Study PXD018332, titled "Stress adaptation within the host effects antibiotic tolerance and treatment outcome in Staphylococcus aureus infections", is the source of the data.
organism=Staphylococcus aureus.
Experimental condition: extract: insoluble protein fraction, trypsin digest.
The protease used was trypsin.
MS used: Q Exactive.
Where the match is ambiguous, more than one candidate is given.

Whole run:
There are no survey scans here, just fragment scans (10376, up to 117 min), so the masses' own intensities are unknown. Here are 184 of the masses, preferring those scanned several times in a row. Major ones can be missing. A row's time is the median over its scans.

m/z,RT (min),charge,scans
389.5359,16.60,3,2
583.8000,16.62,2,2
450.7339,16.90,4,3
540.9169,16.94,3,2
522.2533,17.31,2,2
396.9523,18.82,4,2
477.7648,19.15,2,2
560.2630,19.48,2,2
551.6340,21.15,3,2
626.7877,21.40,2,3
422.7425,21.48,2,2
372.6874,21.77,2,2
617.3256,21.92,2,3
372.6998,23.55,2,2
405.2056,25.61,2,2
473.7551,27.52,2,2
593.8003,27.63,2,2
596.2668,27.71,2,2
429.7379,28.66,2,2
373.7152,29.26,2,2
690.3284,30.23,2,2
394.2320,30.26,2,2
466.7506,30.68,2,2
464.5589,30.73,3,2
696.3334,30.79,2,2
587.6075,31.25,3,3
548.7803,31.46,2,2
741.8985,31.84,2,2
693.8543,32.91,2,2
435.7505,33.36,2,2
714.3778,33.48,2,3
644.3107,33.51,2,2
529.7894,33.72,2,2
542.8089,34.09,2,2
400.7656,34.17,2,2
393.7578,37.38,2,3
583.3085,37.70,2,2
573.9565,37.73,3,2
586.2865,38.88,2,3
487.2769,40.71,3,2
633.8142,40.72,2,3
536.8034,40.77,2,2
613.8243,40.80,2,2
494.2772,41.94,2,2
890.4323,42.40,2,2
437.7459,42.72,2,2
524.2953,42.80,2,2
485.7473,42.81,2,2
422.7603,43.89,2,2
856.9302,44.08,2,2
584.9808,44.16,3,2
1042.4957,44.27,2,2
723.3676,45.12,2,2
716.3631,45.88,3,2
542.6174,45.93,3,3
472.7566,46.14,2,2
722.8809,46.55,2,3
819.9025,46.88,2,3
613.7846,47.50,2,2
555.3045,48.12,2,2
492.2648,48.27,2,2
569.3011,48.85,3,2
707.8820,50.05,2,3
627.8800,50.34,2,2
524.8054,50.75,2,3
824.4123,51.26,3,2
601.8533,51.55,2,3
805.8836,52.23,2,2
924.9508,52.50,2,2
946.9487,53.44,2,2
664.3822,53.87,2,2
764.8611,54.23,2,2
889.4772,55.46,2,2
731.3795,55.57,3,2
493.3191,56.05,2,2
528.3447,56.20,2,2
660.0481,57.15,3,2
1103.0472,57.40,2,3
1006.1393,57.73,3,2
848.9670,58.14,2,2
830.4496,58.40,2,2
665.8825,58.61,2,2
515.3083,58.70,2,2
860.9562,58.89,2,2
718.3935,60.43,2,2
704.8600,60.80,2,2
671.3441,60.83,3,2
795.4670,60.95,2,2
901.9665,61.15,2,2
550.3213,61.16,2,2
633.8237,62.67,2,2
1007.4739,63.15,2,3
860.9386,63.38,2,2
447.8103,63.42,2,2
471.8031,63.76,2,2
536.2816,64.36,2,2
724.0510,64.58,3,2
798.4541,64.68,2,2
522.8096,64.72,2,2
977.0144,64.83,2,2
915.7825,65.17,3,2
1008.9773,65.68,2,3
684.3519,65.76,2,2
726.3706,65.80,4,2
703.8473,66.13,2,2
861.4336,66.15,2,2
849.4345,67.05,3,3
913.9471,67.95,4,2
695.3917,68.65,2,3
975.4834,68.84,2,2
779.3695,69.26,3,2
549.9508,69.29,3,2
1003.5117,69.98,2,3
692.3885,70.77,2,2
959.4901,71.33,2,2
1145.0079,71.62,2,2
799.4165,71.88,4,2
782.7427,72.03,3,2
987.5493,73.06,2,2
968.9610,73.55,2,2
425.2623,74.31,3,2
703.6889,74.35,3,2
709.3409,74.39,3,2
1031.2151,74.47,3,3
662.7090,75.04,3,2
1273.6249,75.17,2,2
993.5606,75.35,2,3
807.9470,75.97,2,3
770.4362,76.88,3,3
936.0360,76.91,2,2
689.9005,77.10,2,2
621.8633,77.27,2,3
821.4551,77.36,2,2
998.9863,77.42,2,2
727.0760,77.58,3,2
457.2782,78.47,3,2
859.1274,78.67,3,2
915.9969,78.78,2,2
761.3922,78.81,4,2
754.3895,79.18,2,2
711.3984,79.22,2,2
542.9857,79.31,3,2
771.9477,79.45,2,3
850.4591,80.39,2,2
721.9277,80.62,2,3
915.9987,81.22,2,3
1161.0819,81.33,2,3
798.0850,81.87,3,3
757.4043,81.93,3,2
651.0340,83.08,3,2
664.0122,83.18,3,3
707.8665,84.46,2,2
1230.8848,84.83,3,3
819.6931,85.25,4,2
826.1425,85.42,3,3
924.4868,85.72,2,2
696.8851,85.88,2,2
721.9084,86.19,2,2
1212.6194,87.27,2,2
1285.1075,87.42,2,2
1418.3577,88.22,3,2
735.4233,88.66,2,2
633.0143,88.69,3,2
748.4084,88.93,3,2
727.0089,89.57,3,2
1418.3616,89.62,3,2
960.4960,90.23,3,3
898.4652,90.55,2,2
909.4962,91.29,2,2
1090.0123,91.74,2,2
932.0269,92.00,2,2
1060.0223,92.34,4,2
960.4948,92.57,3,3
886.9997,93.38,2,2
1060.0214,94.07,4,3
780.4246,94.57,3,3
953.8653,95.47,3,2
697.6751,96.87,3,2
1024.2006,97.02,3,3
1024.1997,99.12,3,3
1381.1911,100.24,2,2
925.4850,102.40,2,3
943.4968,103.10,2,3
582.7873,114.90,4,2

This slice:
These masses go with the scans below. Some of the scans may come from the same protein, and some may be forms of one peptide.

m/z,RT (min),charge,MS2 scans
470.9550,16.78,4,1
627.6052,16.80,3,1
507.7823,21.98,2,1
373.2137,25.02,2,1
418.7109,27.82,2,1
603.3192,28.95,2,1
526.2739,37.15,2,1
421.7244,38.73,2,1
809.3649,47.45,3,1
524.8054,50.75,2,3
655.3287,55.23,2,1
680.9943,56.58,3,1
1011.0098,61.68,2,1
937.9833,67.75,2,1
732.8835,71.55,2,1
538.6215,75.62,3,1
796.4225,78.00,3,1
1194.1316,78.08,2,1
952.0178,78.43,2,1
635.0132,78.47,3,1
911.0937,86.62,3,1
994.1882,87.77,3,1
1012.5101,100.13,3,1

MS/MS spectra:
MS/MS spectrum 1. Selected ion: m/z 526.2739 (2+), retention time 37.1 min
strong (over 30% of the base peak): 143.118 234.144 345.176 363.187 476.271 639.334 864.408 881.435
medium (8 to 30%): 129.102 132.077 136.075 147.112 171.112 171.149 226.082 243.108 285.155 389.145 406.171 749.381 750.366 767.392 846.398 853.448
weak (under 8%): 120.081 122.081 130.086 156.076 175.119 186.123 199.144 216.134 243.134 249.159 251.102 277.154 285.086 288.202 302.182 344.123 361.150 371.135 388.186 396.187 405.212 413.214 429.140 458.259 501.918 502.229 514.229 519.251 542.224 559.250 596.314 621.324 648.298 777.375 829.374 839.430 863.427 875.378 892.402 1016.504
Peptide matches:
- GLNQYLESK: confident
From: 7-cyano-7-deazaguanine synthase (queC, Q99VR1)
Ions assigned:
147.112 → y1
234.144 → y2
363.187 → y3
476.271 → y4
639.334 → y5
767.392 → y6
881.435 → y7
171.112 → b2
285.155 → b3
413.214 → b4
129.102 → y1-H2O
130.086 → y1-NH3
216.134 → y2-H2O
345.176 → y3-H2O
458.259 → y4-H2O
621.324 → y5-H2O
749.381 → y6-H2O
750.366 → y6-NH3
863.427 → y7-H2O
864.408 → y7-NH3
396.187 → b4-NH3
559.250 → b5-NH3
143.118 → a2
243.108 → int. NQ
243.134 → int. LE
249.159 → int. YL-CO
277.154 → int. YL
405.212 → int. QYL
406.171 → int. NQY
136.075 → Y immonium

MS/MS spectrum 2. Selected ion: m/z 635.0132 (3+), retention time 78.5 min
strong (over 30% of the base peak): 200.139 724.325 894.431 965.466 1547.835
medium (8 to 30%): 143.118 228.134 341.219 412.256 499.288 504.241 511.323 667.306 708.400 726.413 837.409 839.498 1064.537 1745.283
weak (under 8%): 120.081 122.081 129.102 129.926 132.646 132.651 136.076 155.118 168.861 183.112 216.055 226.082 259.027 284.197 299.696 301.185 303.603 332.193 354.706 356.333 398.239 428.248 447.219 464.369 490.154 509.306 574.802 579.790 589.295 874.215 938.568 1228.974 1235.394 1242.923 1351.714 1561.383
Peptide matches:
- NIIAVASGIVAGIGYGDNAK: confident
From: Glycerol-3-phosphate dehydrogenase [NAD(P)+] (gpsA, P64190)
Ions assigned:
332.193 → y3
447.219 → y4
504.241 → y5
667.306 → y6
724.325 → y7
837.409 → y8
894.431 → y9
965.466 → y10
1064.537 → y11
228.134 → b2
341.219 → b3
412.256 → b4
511.323 → b5
726.413 → b8
839.498 → b9
938.568 → b10
129.102 → y1-H2O
708.400 → b8-H2O
200.139 → a2
284.197 → int. IAV
136.076 → Y immonium

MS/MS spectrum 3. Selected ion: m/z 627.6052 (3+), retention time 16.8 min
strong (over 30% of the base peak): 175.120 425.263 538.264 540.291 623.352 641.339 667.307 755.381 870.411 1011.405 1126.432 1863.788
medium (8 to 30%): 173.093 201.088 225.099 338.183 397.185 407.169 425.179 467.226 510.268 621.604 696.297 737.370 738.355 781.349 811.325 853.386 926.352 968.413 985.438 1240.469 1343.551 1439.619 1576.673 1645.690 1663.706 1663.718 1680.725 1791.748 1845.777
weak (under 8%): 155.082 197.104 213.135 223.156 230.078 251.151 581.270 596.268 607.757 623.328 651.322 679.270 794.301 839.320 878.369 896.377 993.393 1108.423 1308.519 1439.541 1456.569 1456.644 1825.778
Peptide matches:
- AESHLENDDDNTDIHR: confident
From: ATP synthase epsilon chain (atpC, P63664)
Ions assigned:
175.120 → y1
425.263 → y3
213.135 → y3++
540.291 → y4
641.339 → y5
755.381 → y6
870.411 → y7
985.438 → y8
607.757 → y10++
1343.551 → y11
1456.644 → y12
1680.725 → y14
201.088 → b2
425.179 → b4
538.264 → b5
667.307 → b6
781.349 → b7
896.377 → b8
1011.405 → b9
1126.432 → b10
1240.469 → b11
623.328 → y5-H2O
737.370 → y6-H2O
738.355 → y6-NH3
853.386 → y7-NH3
968.413 → y8-NH3
1439.619 → y12-NH3
1576.673 → y13-NH3
1663.706 → y14-NH3
1791.748 → y15-H2O
407.169 → b4-H2O
878.369 → b8-H2O
993.393 → b9-H2O
1108.423 → b10-H2O
173.093 → a2
397.185 → a4
510.268 → a5
621.604 → p-H2O+++
197.104 → int. SH-CO
223.156 → int. HL-CO
225.099 → int. SH
230.078 → int. ND
251.151 → int. HL
338.183 → int. SHL
467.226 → int. ESHL

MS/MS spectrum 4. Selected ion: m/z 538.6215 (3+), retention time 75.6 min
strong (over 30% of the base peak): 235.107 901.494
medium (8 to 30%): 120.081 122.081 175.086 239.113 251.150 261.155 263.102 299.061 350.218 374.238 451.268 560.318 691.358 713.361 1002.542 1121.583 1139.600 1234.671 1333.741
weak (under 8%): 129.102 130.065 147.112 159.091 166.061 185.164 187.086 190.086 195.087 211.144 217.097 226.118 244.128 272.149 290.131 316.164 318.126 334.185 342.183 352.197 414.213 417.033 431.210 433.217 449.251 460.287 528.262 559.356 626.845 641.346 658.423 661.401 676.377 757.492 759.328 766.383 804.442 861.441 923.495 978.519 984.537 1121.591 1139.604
Peptide matches:
- DFVIHTPLMWLNK: confident
From: 7-cyano-7-deazaguanine synthase (queC, Q99VR1)
Ions assigned:
147.112 → y1
261.155 → y2
374.238 → y3
560.318 → y4
691.358 → y5
804.442 → y6
901.494 → y7
1002.542 → y8
1139.604 → y9
626.845 → y10++
676.377 → y11++
263.102 → b2
713.361 → b6
923.495 → b8
129.102 → y1-H2O
244.128 → y2-NH3
272.149 → y4-NH3++
984.537 → y8-H2O
1121.591 → y9-H2O
1234.671 → y10-H2O
1333.741 → y11-H2O
235.107 → a2
211.144 → int. PL
239.113 → int. HT
251.150 → int. IH
290.131 → int. MW-CO
318.126 → int. MW
334.185 → int. IHT-H2O
342.183 → int. PLM
350.218 → int. VIH
352.197 → int. IHT
414.213 → int. WLN
431.210 → int. LMW
449.251 → int. IHTP
451.268 → int. VIHT
528.262 → int. PLMW
641.346 → int. PLMWL
120.081 → F immonium
159.091 → W immonium

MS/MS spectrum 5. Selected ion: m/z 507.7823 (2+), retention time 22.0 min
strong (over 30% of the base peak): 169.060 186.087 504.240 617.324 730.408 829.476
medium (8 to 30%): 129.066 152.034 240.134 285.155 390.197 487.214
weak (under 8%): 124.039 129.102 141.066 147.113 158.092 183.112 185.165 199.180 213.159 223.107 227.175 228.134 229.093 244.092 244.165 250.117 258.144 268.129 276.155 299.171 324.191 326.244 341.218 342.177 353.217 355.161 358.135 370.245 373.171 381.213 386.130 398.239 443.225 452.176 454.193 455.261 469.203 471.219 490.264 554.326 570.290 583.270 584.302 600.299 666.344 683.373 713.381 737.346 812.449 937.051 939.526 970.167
Peptide matches:
- GQVLINNEK: confident
From: N5-carboxyaminoimidazole ribonucleotide synthase (purK, Q99V32)
Ions assigned:
147.113 → y1
276.155 → y2
390.197 → y3
504.240 → y4
617.324 → y5
730.408 → y6
829.476 → y7
186.087 → b2
285.155 → b3
398.239 → b4
129.102 → y1-H2O
258.144 → y2-H2O
373.171 → y3-NH3
487.214 → y4-NH3
600.299 → y5-NH3
713.381 → y6-NH3
812.449 → y7-NH3
939.526 → y8-H2O
169.060 → b2-NH3
268.129 → b3-NH3
381.213 → b4-NH3
158.092 → a2
370.245 → a4
185.165 → int. VL-CO
199.180 → int. LI-CO
213.159 → int. VL
227.175 → int. LI
228.134 → int. QV
229.093 → int. NN
244.092 → int. NE
326.244 → int. VLI
341.218 → int. QVL
342.177 → int. INN
358.135 → int. NNE
455.261 → int. LINN
471.219 → int. INNE

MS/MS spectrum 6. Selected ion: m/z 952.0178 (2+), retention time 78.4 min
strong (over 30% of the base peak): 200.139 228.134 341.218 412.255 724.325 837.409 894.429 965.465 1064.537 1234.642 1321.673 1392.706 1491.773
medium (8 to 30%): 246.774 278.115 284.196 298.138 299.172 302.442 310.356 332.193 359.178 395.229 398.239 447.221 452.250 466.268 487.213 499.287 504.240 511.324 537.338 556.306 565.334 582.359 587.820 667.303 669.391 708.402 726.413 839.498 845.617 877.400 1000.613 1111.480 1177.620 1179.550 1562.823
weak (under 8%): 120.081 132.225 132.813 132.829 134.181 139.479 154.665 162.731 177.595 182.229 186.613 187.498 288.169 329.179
The same neutral mass as scan 2, at another charge and at about the same time. Recurring here: that scan's y4, y5, y6, y7, y8, y9, y10 and y11.
Peptide matches:
- NIIAVASGIVAGIGYGDNAK: confident
From: Glycerol-3-phosphate dehydrogenase [NAD(P)+] (gpsA, P64190)
Ions assigned:
332.193 → y3
447.221 → y4
504.240 → y5
667.303 → y6
724.325 → y7
837.409 → y8
894.429 → y9
965.465 → y10
1064.537 → y11
1177.620 → y12
1234.642 → y13
1321.673 → y14
1392.706 → y15
1491.773 → y16
1562.823 → y17
228.134 → b2
341.218 → b3
412.255 → b4
511.324 → b5
582.359 → b6
669.391 → b7
726.413 → b8
839.498 → b9
487.213 → y5-NH3
877.400 → y9-NH3
395.229 → b4-NH3
565.334 → b6-NH3
708.402 → b8-H2O
200.139 → a2
278.115 → int. GYG
284.196 → int. IAV
299.172 → int. AGIG
329.179 → int. AVAS

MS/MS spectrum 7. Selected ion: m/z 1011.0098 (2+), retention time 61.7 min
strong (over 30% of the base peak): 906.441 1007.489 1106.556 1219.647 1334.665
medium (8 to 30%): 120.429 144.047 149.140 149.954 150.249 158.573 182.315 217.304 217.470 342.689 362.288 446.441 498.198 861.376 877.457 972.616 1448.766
Peptide matches:
- MNTLNLDIVTPNGSVYNR: probable
From: ATP synthase epsilon chain (atpC, P63664)
Ions assigned:
906.441 → y8
1007.489 → y9
1106.556 → y10
1219.647 → y11
1334.665 → y12

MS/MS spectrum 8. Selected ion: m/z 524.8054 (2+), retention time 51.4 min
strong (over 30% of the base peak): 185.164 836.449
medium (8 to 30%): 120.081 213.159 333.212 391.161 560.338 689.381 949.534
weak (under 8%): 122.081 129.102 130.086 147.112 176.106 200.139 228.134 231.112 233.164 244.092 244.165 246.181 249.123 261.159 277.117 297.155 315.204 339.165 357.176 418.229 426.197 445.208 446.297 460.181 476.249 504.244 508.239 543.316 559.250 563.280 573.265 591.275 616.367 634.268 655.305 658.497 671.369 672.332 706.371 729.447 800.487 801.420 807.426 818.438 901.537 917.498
Peptide matches:
- VLFENISVK: confident
From: Glycerol-3-phosphate dehydrogenase [NAD(P)+] (gpsA, P64190)
Ions assigned:
147.112 → y1
246.181 → y2
333.212 → y3
446.297 → y4
560.338 → y5
689.381 → y6
836.449 → y7
949.534 → y8
213.159 → b2
129.102 → y1-H2O
130.086 → y1-NH3
315.204 → y3-H2O
543.316 → y5-NH3
671.369 → y6-H2O
818.438 → y7-H2O
185.164 → a2
200.139 → int. NI-CO
228.134 → int. NI
233.164 → int. LF-CO
244.092 → int. EN
249.123 → int. FE-CO
261.159 → int. LF
277.117 → int. FE
339.165 → int. ENI-H2O
357.176 → int. ENI
391.161 → int. FEN
504.244 → int. LFEN
120.081 → F immonium

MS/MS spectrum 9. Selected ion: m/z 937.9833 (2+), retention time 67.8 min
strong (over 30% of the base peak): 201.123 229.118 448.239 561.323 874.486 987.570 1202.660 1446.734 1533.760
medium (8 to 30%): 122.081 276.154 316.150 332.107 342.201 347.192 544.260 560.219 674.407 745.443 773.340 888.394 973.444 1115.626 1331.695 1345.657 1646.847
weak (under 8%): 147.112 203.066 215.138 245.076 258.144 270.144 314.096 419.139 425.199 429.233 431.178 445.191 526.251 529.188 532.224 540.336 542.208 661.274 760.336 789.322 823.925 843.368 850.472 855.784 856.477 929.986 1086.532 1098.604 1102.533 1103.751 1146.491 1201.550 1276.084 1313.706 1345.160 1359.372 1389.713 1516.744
Peptide matches:
- VEISDESQLEALLTAEK: possible
- VEISDESQIEALLTAEK: possible
Mass alone cannot separate the I and L versions.
From: Glycine cleavage system H protein (gcvH, P64213)
Ions assigned, assuming the first:
147.112 → y1
276.154 → y2
347.192 → y3
448.239 → y4
561.323 → y5
674.407 → y6
745.443 → y7
874.486 → y8
987.570 → y9
1115.626 → y10
1202.660 → y11
1331.695 → y12
1446.734 → y13
1533.760 → y14
1646.847 → y15
823.925 → y15++
229.118 → b2
342.201 → b3
429.233 → b4
544.260 → b5
760.336 → b7
888.394 → b8
1201.550 → b11
258.144 → y2-H2O
856.477 → y8-H2O
1098.604 → y10-NH3
1516.744 → y14-NH3
526.251 → b5-H2O
201.123 → a2
203.066 → int. SD
215.138 → int. LT
245.076 → int. DE
314.096 → int. SDE-H2O
316.150 → int. ISD
332.107 → int. SDE
419.139 → int. SDES
445.191 → int. EISD

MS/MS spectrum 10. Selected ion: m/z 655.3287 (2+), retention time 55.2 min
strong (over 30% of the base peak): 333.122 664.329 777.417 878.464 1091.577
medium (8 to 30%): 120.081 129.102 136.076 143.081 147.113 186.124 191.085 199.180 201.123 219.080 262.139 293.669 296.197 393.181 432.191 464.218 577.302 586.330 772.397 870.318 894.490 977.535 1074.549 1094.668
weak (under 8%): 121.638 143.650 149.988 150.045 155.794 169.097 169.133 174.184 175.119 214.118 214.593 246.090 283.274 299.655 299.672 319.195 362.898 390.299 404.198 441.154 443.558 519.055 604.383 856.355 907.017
Peptide matches:
- SMNVTLSLAMDK: confident
From: 7-cyano-7-deazaguanine synthase (queC, Q99VR1)
Ions assigned:
147.113 → y1
262.139 → y2
393.181 → y3
464.218 → y4
577.302 → y5
664.329 → y6
777.417 → y7
878.464 → y8
977.535 → y9
1091.577 → y10
219.080 → b2
333.122 → b3
432.191 → b4
129.102 → y1-H2O
1074.549 → y10-NH3
191.085 → a2
404.198 → a4
186.124 → int. NV-CO
201.123 → int. VT
214.118 → int. NV
246.090 → int. MN

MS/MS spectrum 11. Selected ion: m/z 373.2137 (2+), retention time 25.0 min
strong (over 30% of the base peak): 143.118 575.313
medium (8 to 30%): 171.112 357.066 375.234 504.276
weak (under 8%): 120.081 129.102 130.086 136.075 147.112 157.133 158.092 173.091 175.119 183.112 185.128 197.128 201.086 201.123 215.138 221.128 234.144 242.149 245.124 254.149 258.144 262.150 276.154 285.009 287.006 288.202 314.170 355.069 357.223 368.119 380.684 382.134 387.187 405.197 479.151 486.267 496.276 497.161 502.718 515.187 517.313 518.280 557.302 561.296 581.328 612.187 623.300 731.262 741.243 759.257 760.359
Peptide matches:
- GLAEISR: confident
From: Glycerol-3-phosphate dehydrogenase [NAD(P)+] (gpsA, P64190)
Ions assigned:
175.119 → y1
262.150 → y2
375.234 → y3
504.276 → y4
575.313 → y5
171.112 → b2
242.149 → b3
158.092 → y1-NH3
245.124 → y2-NH3
357.223 → y3-H2O
486.267 → y4-H2O
557.302 → y5-H2O
143.118 → a2
157.133 → int. LA-CO
173.091 → int. AE-CO
183.112 → int. IS-H2O
185.128 → int. LA
201.086 → int. AE
201.123 → int. IS
314.170 → int. LAE

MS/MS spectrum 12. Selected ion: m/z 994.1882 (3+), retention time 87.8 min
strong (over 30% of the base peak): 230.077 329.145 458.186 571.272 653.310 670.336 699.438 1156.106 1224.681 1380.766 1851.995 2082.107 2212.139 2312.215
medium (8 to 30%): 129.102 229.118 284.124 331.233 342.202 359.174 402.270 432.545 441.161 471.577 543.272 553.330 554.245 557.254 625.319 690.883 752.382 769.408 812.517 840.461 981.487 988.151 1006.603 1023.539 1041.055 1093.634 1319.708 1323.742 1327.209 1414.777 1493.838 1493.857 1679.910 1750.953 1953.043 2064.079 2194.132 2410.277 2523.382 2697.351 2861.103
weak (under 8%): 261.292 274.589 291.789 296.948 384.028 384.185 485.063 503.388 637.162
Peptide matches:
- DNVELVVMQTTAGEIGVMSGHIPTVAALK: confident
From: ATP synthase epsilon chain (atpC, P63664)
Ions assigned:
331.233 → y3
402.270 → y4
699.438 → y7
812.517 → y8
1006.603 → y10
1093.634 → y11
1224.681 → y12
1323.742 → y13
1380.766 → y14
690.883 → y14++
1493.857 → y15
1679.910 → y17
840.461 → y17++
1750.953 → y18
1851.995 → y19
1953.043 → y20
1041.055 → y21++
2212.139 → y22
1156.106 → y23++
2410.277 → y24
2523.382 → y25
230.077 → b2
329.145 → b3
458.186 → b4
571.272 → b5
670.336 → b6
769.408 → b7
129.102 → y1-H2O
2064.079 → y21-NH3
2194.132 → y22-H2O
441.161 → b4-NH3
554.245 → b5-NH3
653.310 → b6-NH3
752.382 → b7-NH3
543.272 → a5
229.118 → int. VE
342.202 → int. VEL
359.174 → int. VMQ
553.330 → int. PTVAAL

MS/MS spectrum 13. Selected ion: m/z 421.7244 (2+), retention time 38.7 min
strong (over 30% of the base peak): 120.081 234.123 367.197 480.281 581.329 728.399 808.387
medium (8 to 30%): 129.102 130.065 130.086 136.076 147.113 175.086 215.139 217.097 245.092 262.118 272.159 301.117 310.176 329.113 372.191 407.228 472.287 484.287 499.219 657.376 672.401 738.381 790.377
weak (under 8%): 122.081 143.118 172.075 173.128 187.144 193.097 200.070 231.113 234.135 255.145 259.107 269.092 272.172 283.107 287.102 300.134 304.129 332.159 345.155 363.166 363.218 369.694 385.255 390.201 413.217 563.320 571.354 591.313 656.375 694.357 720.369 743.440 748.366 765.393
Peptide matches:
- NFTLGYK: confident
From: Glycerol-3-phosphate dehydrogenase [NAD(P)+] (gpsA, P64190)
Ions assigned:
147.113 → y1
310.176 → y2
367.197 → y3
480.281 → y4
581.329 → y5
728.399 → y6
262.118 → b2
363.166 → b3
129.102 → y1-H2O
130.086 → y1-NH3
563.320 → y5-H2O
245.092 → b2-NH3
345.155 → b3-H2O
234.123 → a2
187.144 → int. TL-CO
215.139 → int. TL
272.159 → int. TLG
120.081 → F immonium
136.076 → Y immonium

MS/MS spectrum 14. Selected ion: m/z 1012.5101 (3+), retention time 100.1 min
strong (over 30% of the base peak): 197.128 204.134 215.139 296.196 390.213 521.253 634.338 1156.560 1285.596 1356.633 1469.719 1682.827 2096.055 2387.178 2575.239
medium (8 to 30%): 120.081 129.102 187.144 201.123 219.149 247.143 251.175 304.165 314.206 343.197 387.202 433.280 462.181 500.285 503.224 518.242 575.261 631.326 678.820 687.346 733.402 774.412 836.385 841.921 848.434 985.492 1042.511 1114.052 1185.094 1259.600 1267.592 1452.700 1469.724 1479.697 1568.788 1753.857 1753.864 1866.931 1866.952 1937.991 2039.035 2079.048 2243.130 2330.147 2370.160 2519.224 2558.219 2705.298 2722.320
Peptide matches:
- ITVFGMGSFGTALANVLAENGHDVLMWGK: confident
From: Glycerol-3-phosphate dehydrogenase [NAD(P)+] (gpsA, P64190)
Ions assigned:
204.134 → y2
390.213 → y3
521.253 → y4
634.338 → y5
733.402 → y6
848.434 → y7
985.492 → y8
1042.511 → y9
1156.560 → y10
1285.596 → y11
1356.633 → y12
678.820 → y12++
1469.719 → y13
1568.788 → y14
1682.827 → y15
841.921 → y15++
1753.864 → y16
1866.952 → y17
1937.991 → y18
2039.035 → y19
2096.055 → y20
2243.130 → y21
2330.147 → y22
2387.178 → y23
2575.239 → y25
2722.320 → y26
215.139 → b2
314.206 → b3
129.102 → y1-H2O
1267.592 → y11-H2O
1452.700 → y13-NH3
2370.160 → y23-NH3
1185.094 → y23-H2O++
2558.219 → y25-NH3
2705.298 → y26-NH3
197.128 → b2-H2O
296.196 → b3-H2O
500.285 → b5-H2O
631.326 → b6-H2O
187.144 → a2
201.123 → int. TV
219.149 → int. VF-CO
247.143 → int. VF
304.165 → int. VFG
343.197 → int. GTAL
120.081 → F immonium

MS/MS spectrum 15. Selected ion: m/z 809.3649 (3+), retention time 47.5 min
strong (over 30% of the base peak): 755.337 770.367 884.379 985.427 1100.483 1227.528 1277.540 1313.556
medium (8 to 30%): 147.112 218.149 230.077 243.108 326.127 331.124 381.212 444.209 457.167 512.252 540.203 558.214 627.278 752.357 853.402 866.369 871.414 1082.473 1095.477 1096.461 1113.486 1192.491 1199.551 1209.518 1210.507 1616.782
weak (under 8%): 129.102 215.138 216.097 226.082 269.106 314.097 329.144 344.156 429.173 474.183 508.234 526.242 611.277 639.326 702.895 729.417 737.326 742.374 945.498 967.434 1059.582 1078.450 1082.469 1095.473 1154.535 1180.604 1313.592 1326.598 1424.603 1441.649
Peptide matches:
- MGHMTVLTNDVNQTEQDMYAK: confident
From: N5-carboxyaminoimidazole ribonucleotide synthase (purK, Q99V32)
Ions assigned:
147.112 → y1
218.149 → y2
381.212 → y3
512.252 → y4
627.278 → y5
755.337 → y6
884.379 → y7
985.427 → y8
1113.486 → y9
1227.528 → y10
1326.598 → y11
326.127 → b3
457.167 → b4
558.214 → b5
329.144 → b6++
770.367 → b7
871.414 → b8
1100.483 → b10
1199.551 → b11
1313.592 → b12
1441.649 → b13
129.102 → y1-H2O
737.326 → y6-H2O
866.369 → y7-H2O
1095.477 → y9-H2O
1096.461 → y9-NH3
1209.518 → y10-H2O
1210.507 → y10-NH3
540.203 → b5-H2O
752.357 → b7-H2O
853.402 → b8-H2O
1082.473 → b10-H2O
429.173 → a4
742.374 → a7
215.138 → int. LT
216.097 → int. TN
230.077 → int. ND
243.108 → int. NQ
269.106 → int. HM
331.124 → int. TND
344.156 → int. NQT
444.209 → int. LTND
474.183 → int. TEQD

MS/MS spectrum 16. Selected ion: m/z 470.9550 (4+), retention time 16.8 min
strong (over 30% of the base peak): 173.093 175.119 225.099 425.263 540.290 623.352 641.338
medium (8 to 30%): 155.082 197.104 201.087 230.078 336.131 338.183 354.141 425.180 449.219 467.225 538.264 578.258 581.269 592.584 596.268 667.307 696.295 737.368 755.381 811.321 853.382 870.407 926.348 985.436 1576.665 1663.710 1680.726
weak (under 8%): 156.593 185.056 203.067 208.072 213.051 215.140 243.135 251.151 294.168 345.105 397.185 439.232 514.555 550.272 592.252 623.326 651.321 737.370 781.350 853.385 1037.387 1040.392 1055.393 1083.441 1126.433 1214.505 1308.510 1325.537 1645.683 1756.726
Same neutral mass as scan 3, in a different charge state and at about the same time. Shared peaks include scan 3's y1, y3, y4, y5, y6, y7, y8 and y14.
Peptide matches:
- AESHLENDDDNTDIHR: confident
From: ATP synthase epsilon chain (atpC, P63664)
Ions assigned:
175.119 → y1
156.593 → y2++
425.263 → y3
540.290 → y4
641.338 → y5
755.381 → y6
870.407 → y7
985.436 → y8
1214.505 → y10
1680.726 → y14
201.087 → b2
425.180 → b4
538.264 → b5
667.307 → b6
781.350 → b7
1126.433 → b10
294.168 → y2-H2O
623.326 → y5-H2O
737.368 → y6-H2O
853.382 → y7-NH3
1083.441 → y9-NH3
1325.537 → y11-H2O
1576.665 → y13-NH3
1663.710 → y14-NH3
173.093 → a2
397.185 → a4
197.104 → int. SH-CO
215.140 → int. LE-CO
225.099 → int. SH
230.078 → int. ND
243.135 → int. LE
251.151 → int. HL
336.131 → int. ESH-H2O
338.183 → int. SHL
345.105 → int. NDD
354.141 → int. ESH
467.225 → int. ESHL

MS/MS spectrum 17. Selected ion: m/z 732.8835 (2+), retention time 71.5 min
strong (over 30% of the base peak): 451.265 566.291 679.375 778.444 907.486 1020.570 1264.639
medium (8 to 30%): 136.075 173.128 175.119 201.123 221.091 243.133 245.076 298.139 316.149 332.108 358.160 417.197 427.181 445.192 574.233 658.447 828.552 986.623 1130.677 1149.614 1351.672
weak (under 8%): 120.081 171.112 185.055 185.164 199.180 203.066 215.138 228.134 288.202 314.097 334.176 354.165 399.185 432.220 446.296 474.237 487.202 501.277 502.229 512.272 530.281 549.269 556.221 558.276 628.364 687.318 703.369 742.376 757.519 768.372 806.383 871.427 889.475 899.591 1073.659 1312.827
Peptide matches:
- LSDELEVLDYIR: confident
From: 7-cyano-7-deazaguanine synthase (queC, Q99VR1)
Ions assigned:
175.119 → y1
288.202 → y2
451.265 → y3
566.291 → y4
679.375 → y5
778.444 → y6
907.486 → y7
1020.570 → y8
1149.614 → y9
1264.639 → y10
1351.672 → y11
201.123 → b2
316.149 → b3
445.192 → b4
558.276 → b5
687.318 → b6
549.269 → y4-NH3
889.475 → y7-H2O
298.139 → b3-H2O
427.181 → b4-H2O
768.372 → b7-H2O
173.128 → a2
417.197 → a4
530.281 → a5
185.055 → int. SD-H2O
203.066 → int. SD
215.138 → int. EL-CO
243.133 → int. EL
245.076 → int. DE
314.097 → int. SDE-H2O
332.108 → int. SDE
358.160 → int. DEL
487.202 → int. DELE
136.075 → Y immonium

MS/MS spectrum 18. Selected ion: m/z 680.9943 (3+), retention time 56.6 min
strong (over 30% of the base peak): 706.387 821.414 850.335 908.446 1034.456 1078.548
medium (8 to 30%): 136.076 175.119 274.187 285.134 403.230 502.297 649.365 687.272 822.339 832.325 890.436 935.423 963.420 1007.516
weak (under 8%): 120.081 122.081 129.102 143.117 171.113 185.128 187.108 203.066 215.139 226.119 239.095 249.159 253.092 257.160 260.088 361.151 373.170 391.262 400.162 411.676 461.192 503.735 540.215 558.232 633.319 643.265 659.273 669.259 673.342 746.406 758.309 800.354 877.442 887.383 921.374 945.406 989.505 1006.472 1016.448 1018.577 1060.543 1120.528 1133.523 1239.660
Peptide matches:
- FHDGTEYIAVSDGFVEVR: confident
From: ATP synthase epsilon chain (atpC, P63664)
Ions assigned:
175.119 → y1
274.187 → y2
403.230 → y3
502.297 → y4
649.365 → y5
706.387 → y6
821.414 → y7
908.446 → y8
1007.516 → y9
1078.548 → y10
285.134 → b2
400.162 → b3
558.232 → b5
687.272 → b6
850.335 → b7
963.420 → b8
1034.456 → b9
1133.523 → b10
257.160 → y2-NH3
890.436 → y8-H2O
989.505 → y9-H2O
1060.543 → y10-H2O
540.215 → b5-H2O
669.259 → b6-H2O
832.325 → b7-H2O
945.406 → b8-H2O
1016.448 → b9-H2O
659.273 → a6
822.339 → a7
935.423 → a8
143.117 → int. AV-CO
171.113 → int. AV
185.128 → int. IA
187.108 → int. VS
203.066 → int. SD
253.092 → int. HD
260.088 → int. SDG
373.170 → int. AVSD
120.081 → F immonium
136.076 → Y immonium

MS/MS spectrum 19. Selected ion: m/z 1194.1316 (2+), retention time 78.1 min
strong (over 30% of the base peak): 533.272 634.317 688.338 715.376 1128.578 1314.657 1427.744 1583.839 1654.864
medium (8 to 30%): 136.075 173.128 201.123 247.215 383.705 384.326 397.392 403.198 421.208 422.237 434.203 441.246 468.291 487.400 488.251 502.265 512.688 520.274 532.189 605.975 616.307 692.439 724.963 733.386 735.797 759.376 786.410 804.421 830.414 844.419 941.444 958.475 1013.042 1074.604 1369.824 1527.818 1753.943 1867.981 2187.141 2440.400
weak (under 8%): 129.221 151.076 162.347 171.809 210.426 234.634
Peptide matches:
- TVYGVNVAGVLWGIQAAHEQFK: confident
From: Diacetyl reductase [(S)-acetoin forming] (butA, P66775)
Ions assigned:
422.237 → y3
688.338 → y5
759.376 → y6
830.414 → y7
958.475 → y8
1128.578 → y10
1314.657 → y11
1427.744 → y12
1583.839 → y14
1654.864 → y15
1753.943 → y16
1867.981 → y17
2187.141 → y20
201.123 → b2
421.208 → b4
520.274 → b5
634.317 → b6
733.386 → b7
804.421 → b8
533.272 → y4-H2O
941.444 → y8-NH3
403.198 → b4-H2O
502.265 → b5-H2O
616.307 → b6-H2O
715.376 → b7-H2O
786.410 → b8-H2O
844.419 → b9-NH3
173.128 → a2
434.203 → int. YGVN
136.075 → Y immonium

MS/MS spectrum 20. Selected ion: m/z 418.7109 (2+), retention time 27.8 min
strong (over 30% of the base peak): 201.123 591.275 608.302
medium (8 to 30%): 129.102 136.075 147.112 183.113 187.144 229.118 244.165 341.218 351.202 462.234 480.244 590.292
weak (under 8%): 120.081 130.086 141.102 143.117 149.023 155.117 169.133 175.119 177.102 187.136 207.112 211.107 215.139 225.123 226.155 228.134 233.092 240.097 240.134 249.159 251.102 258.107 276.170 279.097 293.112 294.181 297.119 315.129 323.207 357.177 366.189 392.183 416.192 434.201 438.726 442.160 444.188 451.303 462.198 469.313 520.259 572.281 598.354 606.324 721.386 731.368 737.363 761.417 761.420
Peptide matches:
- DLQEGFK: confident
From: N5-carboxyaminoimidazole ribonucleotide synthase (purK, Q99V32)
Ions assigned:
147.112 → y1
294.181 → y2
351.202 → y3
480.244 → y4
608.302 → y5
721.386 → y6
229.118 → b2
357.177 → b3
129.102 → y1-H2O
130.086 → y1-NH3
276.170 → y2-H2O
462.234 → y4-H2O
590.292 → y5-H2O
591.275 → y5-NH3
211.107 → b2-H2O
201.123 → a2
240.097 → int. QE-H2O
258.107 → int. QE
297.119 → int. QEG-H2O
315.129 → int. QEG
462.198 → int. QEGF
120.081 → F immonium
Looks chimeric with: TLYDYEKPPK (3+, m/z 418.55): b2 215.139, y2 244.165, y3 341.218, y4 469.313, y5 598.354, y6 761.417

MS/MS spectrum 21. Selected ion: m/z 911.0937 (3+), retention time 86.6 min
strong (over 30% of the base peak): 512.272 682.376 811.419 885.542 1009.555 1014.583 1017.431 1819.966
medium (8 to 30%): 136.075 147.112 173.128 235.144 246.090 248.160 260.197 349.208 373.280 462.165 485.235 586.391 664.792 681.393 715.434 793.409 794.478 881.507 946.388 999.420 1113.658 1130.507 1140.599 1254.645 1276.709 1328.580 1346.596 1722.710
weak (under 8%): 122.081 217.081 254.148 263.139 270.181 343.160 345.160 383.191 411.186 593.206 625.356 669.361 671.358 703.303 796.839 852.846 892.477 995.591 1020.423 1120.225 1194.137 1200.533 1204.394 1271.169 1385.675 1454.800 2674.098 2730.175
Peptide matches:
- LGQGESMDQALSEMNMVVEGIYTTK: confident
From: Glycerol-3-phosphate dehydrogenase [NAD(P)+] (gpsA, P64190)
Ions assigned:
147.112 → y1
248.160 → y2
349.208 → y3
512.272 → y4
625.356 → y5
682.376 → y6
811.419 → y7
1009.555 → y9
1140.599 → y10
1254.645 → y11
1385.675 → y12
485.235 → b5
703.303 → b7
946.388 → b9
1017.431 → b10
1130.507 → b11
1346.596 → b13
1722.710 → b16
793.409 → y7-H2O
892.477 → y8-H2O
999.420 → b10-H2O
1328.580 → b13-H2O
217.081 → int. ES
246.090 → int. MN
345.160 → int. NMV
462.165 → int. SMDQ
136.075 → Y immonium

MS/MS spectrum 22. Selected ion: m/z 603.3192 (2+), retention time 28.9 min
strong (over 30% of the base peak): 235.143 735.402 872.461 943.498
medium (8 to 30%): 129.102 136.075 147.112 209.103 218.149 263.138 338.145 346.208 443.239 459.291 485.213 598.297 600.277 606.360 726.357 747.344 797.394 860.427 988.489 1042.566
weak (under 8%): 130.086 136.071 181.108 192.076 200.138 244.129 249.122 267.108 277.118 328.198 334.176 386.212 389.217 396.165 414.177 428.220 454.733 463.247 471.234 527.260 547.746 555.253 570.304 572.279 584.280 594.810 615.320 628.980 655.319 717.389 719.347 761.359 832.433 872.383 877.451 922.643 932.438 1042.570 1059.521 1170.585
Peptide matches:
- YVAHEFIQAK: confident
From: N5-carboxyaminoimidazole ribonucleotide synthase (purK, Q99V32)
Ions assigned:
147.112 → y1
218.149 → y2
346.208 → y3
459.291 → y4
606.360 → y5
735.402 → y6
872.461 → y7
943.498 → y8
1042.570 → y9
263.138 → b2
334.176 → b3
471.234 → b4
600.277 → b5
747.344 → b6
860.427 → b7
988.489 → b8
1059.521 → b9
129.102 → y1-H2O
130.086 → y1-NH3
200.138 → y2-H2O
328.198 → y3-H2O
717.389 → y6-H2O
428.220 → y7-NH3++
463.247 → y8-H2O++
235.143 → a2
443.239 → a4
572.279 → a5
719.347 → a6
832.433 → a7
594.810 → p-NH3++
181.108 → int. AH-CO
209.103 → int. AH
249.122 → int. EF-CO
267.108 → int. HE
277.118 → int. EF
338.145 → int. AHE
389.217 → int. FIQ
396.165 → int. HEF-H2O
414.177 → int. HEF
485.213 → int. AHEF
527.260 → int. HEFI
136.075 → Y immonium

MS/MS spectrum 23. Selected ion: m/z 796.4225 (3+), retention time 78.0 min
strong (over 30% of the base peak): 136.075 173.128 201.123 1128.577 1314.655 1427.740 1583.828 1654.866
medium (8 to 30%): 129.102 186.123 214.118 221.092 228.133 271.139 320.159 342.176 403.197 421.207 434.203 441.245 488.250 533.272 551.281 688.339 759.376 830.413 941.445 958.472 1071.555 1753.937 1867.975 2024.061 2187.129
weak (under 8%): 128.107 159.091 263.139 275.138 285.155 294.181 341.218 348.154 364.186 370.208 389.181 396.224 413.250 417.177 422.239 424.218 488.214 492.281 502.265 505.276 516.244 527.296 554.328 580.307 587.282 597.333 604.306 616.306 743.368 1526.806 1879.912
Same neutral mass as scan 19, in a different charge state and at about the same time. Shared peaks include that scan's y10, y11, y12, y14, y15, y16, y17 and y20.
Peptide matches:
- TVYGVNVAGVLWGIQAAHEQFK: confident
From: Diacetyl reductase [(S)-acetoin forming] (butA, P66775)
Ions assigned:
294.181 → y2
422.239 → y3
551.281 → y4
688.339 → y5
759.376 → y6
830.413 → y7
958.472 → y8
1071.555 → y9
1128.577 → y10
1314.655 → y11
1427.740 → y12
1526.806 → y13
1583.828 → y14
1654.866 → y15
1753.937 → y16
1867.975 → y17
2024.061 → y19
2187.129 → y20
201.123 → b2
364.186 → b3
421.207 → b4
129.102 → y1-H2O
533.272 → y4-H2O
941.445 → y8-NH3
403.197 → b4-H2O
502.265 → b5-H2O
616.306 → b6-H2O
173.128 → a2
186.123 → int. VN-CO
214.118 → int. VN
221.092 → int. YG
228.133 → int. VAG
263.139 → int. VY
271.139 → int. GVN
285.155 → int. NVA
320.159 → int. VYG
341.218 → int. AGVL
342.176 → int. NVAG
370.208 → int. GVNV
434.203 → int. YGVN
136.075 → Y immonium
159.091 → W immonium

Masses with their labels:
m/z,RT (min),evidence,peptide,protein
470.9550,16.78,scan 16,AESHLENDDDNTDIHR,atpC
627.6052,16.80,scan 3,AESHLENDDDNTDIHR,atpC
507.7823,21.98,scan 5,GQVLINNEK,purK
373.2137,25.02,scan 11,GLAEISR,gpsA
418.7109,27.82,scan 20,DLQEGFK,purK
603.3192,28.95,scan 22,YVAHEFIQAK,purK
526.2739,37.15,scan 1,GLNQYLESK,queC
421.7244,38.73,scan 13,NFTLGYK,gpsA
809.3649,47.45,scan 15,MGHMTVLTNDVNQTEQDMYAK,purK
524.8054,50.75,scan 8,VLFENISVK,gpsA
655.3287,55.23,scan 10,SMNVTLSLAMDK,queC
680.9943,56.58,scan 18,FHDGTEYIAVSDGFVEVR,atpC
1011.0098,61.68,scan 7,MNTLNLDIVTPNGSVYNR,atpC
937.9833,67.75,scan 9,VEISDESQLEALLTAEK (I or L uncertain),gcvH
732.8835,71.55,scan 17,LSDELEVLDYIR,queC
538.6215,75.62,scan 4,DFVIHTPLMWLNK,queC
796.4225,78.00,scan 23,TVYGVNVAGVLWGIQAAHEQFK,butA
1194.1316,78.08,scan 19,TVYGVNVAGVLWGIQAAHEQFK,butA
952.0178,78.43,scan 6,NIIAVASGIVAGIGYGDNAK,gpsA
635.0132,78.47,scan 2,NIIAVASGIVAGIGYGDNAK,gpsA
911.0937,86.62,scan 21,LGQGESMDQALSEMNMVVEGIYTTK,gpsA
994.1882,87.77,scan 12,DNVELVVMQTTAGEIGVMSGHIPTVAALK,atpC
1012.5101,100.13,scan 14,ITVFGMGSFGTALANVLAENGHDVLMWGK,gpsA

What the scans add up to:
- Scans 1, 4, 10 and 17: 4 peptides of 7-cyano-7-deazaguanine synthase (queC, Q99VR1). These scans cover residues 143-167, 173-184 and 211-219 of its 222 residues.
- Scans 2, 6, 8, 11, 13, 14 and 21: 6 peptides of Glycerol-3-phosphate dehydrogenase [NAD(P)+] (gpsA, P64190). These scans cover residues 4-32, 193-212, 219-225, 257-288 and 310-318 of its 332 residues.
- Scans 3, 7, 12, 16 and 18: 4 peptides of ATP synthase epsilon chain (atpC, P63664). These scans cover residues 1-47, 55-72 and 101-116 of its 134 residues.
- Scans 5, 15, 20 and 22: 4 peptides of N5-carboxyaminoimidazole ribonucleotide synthase (purK, Q99V32). These scans cover residues 48-57, 158-173 and 349-369 of its 374 residues.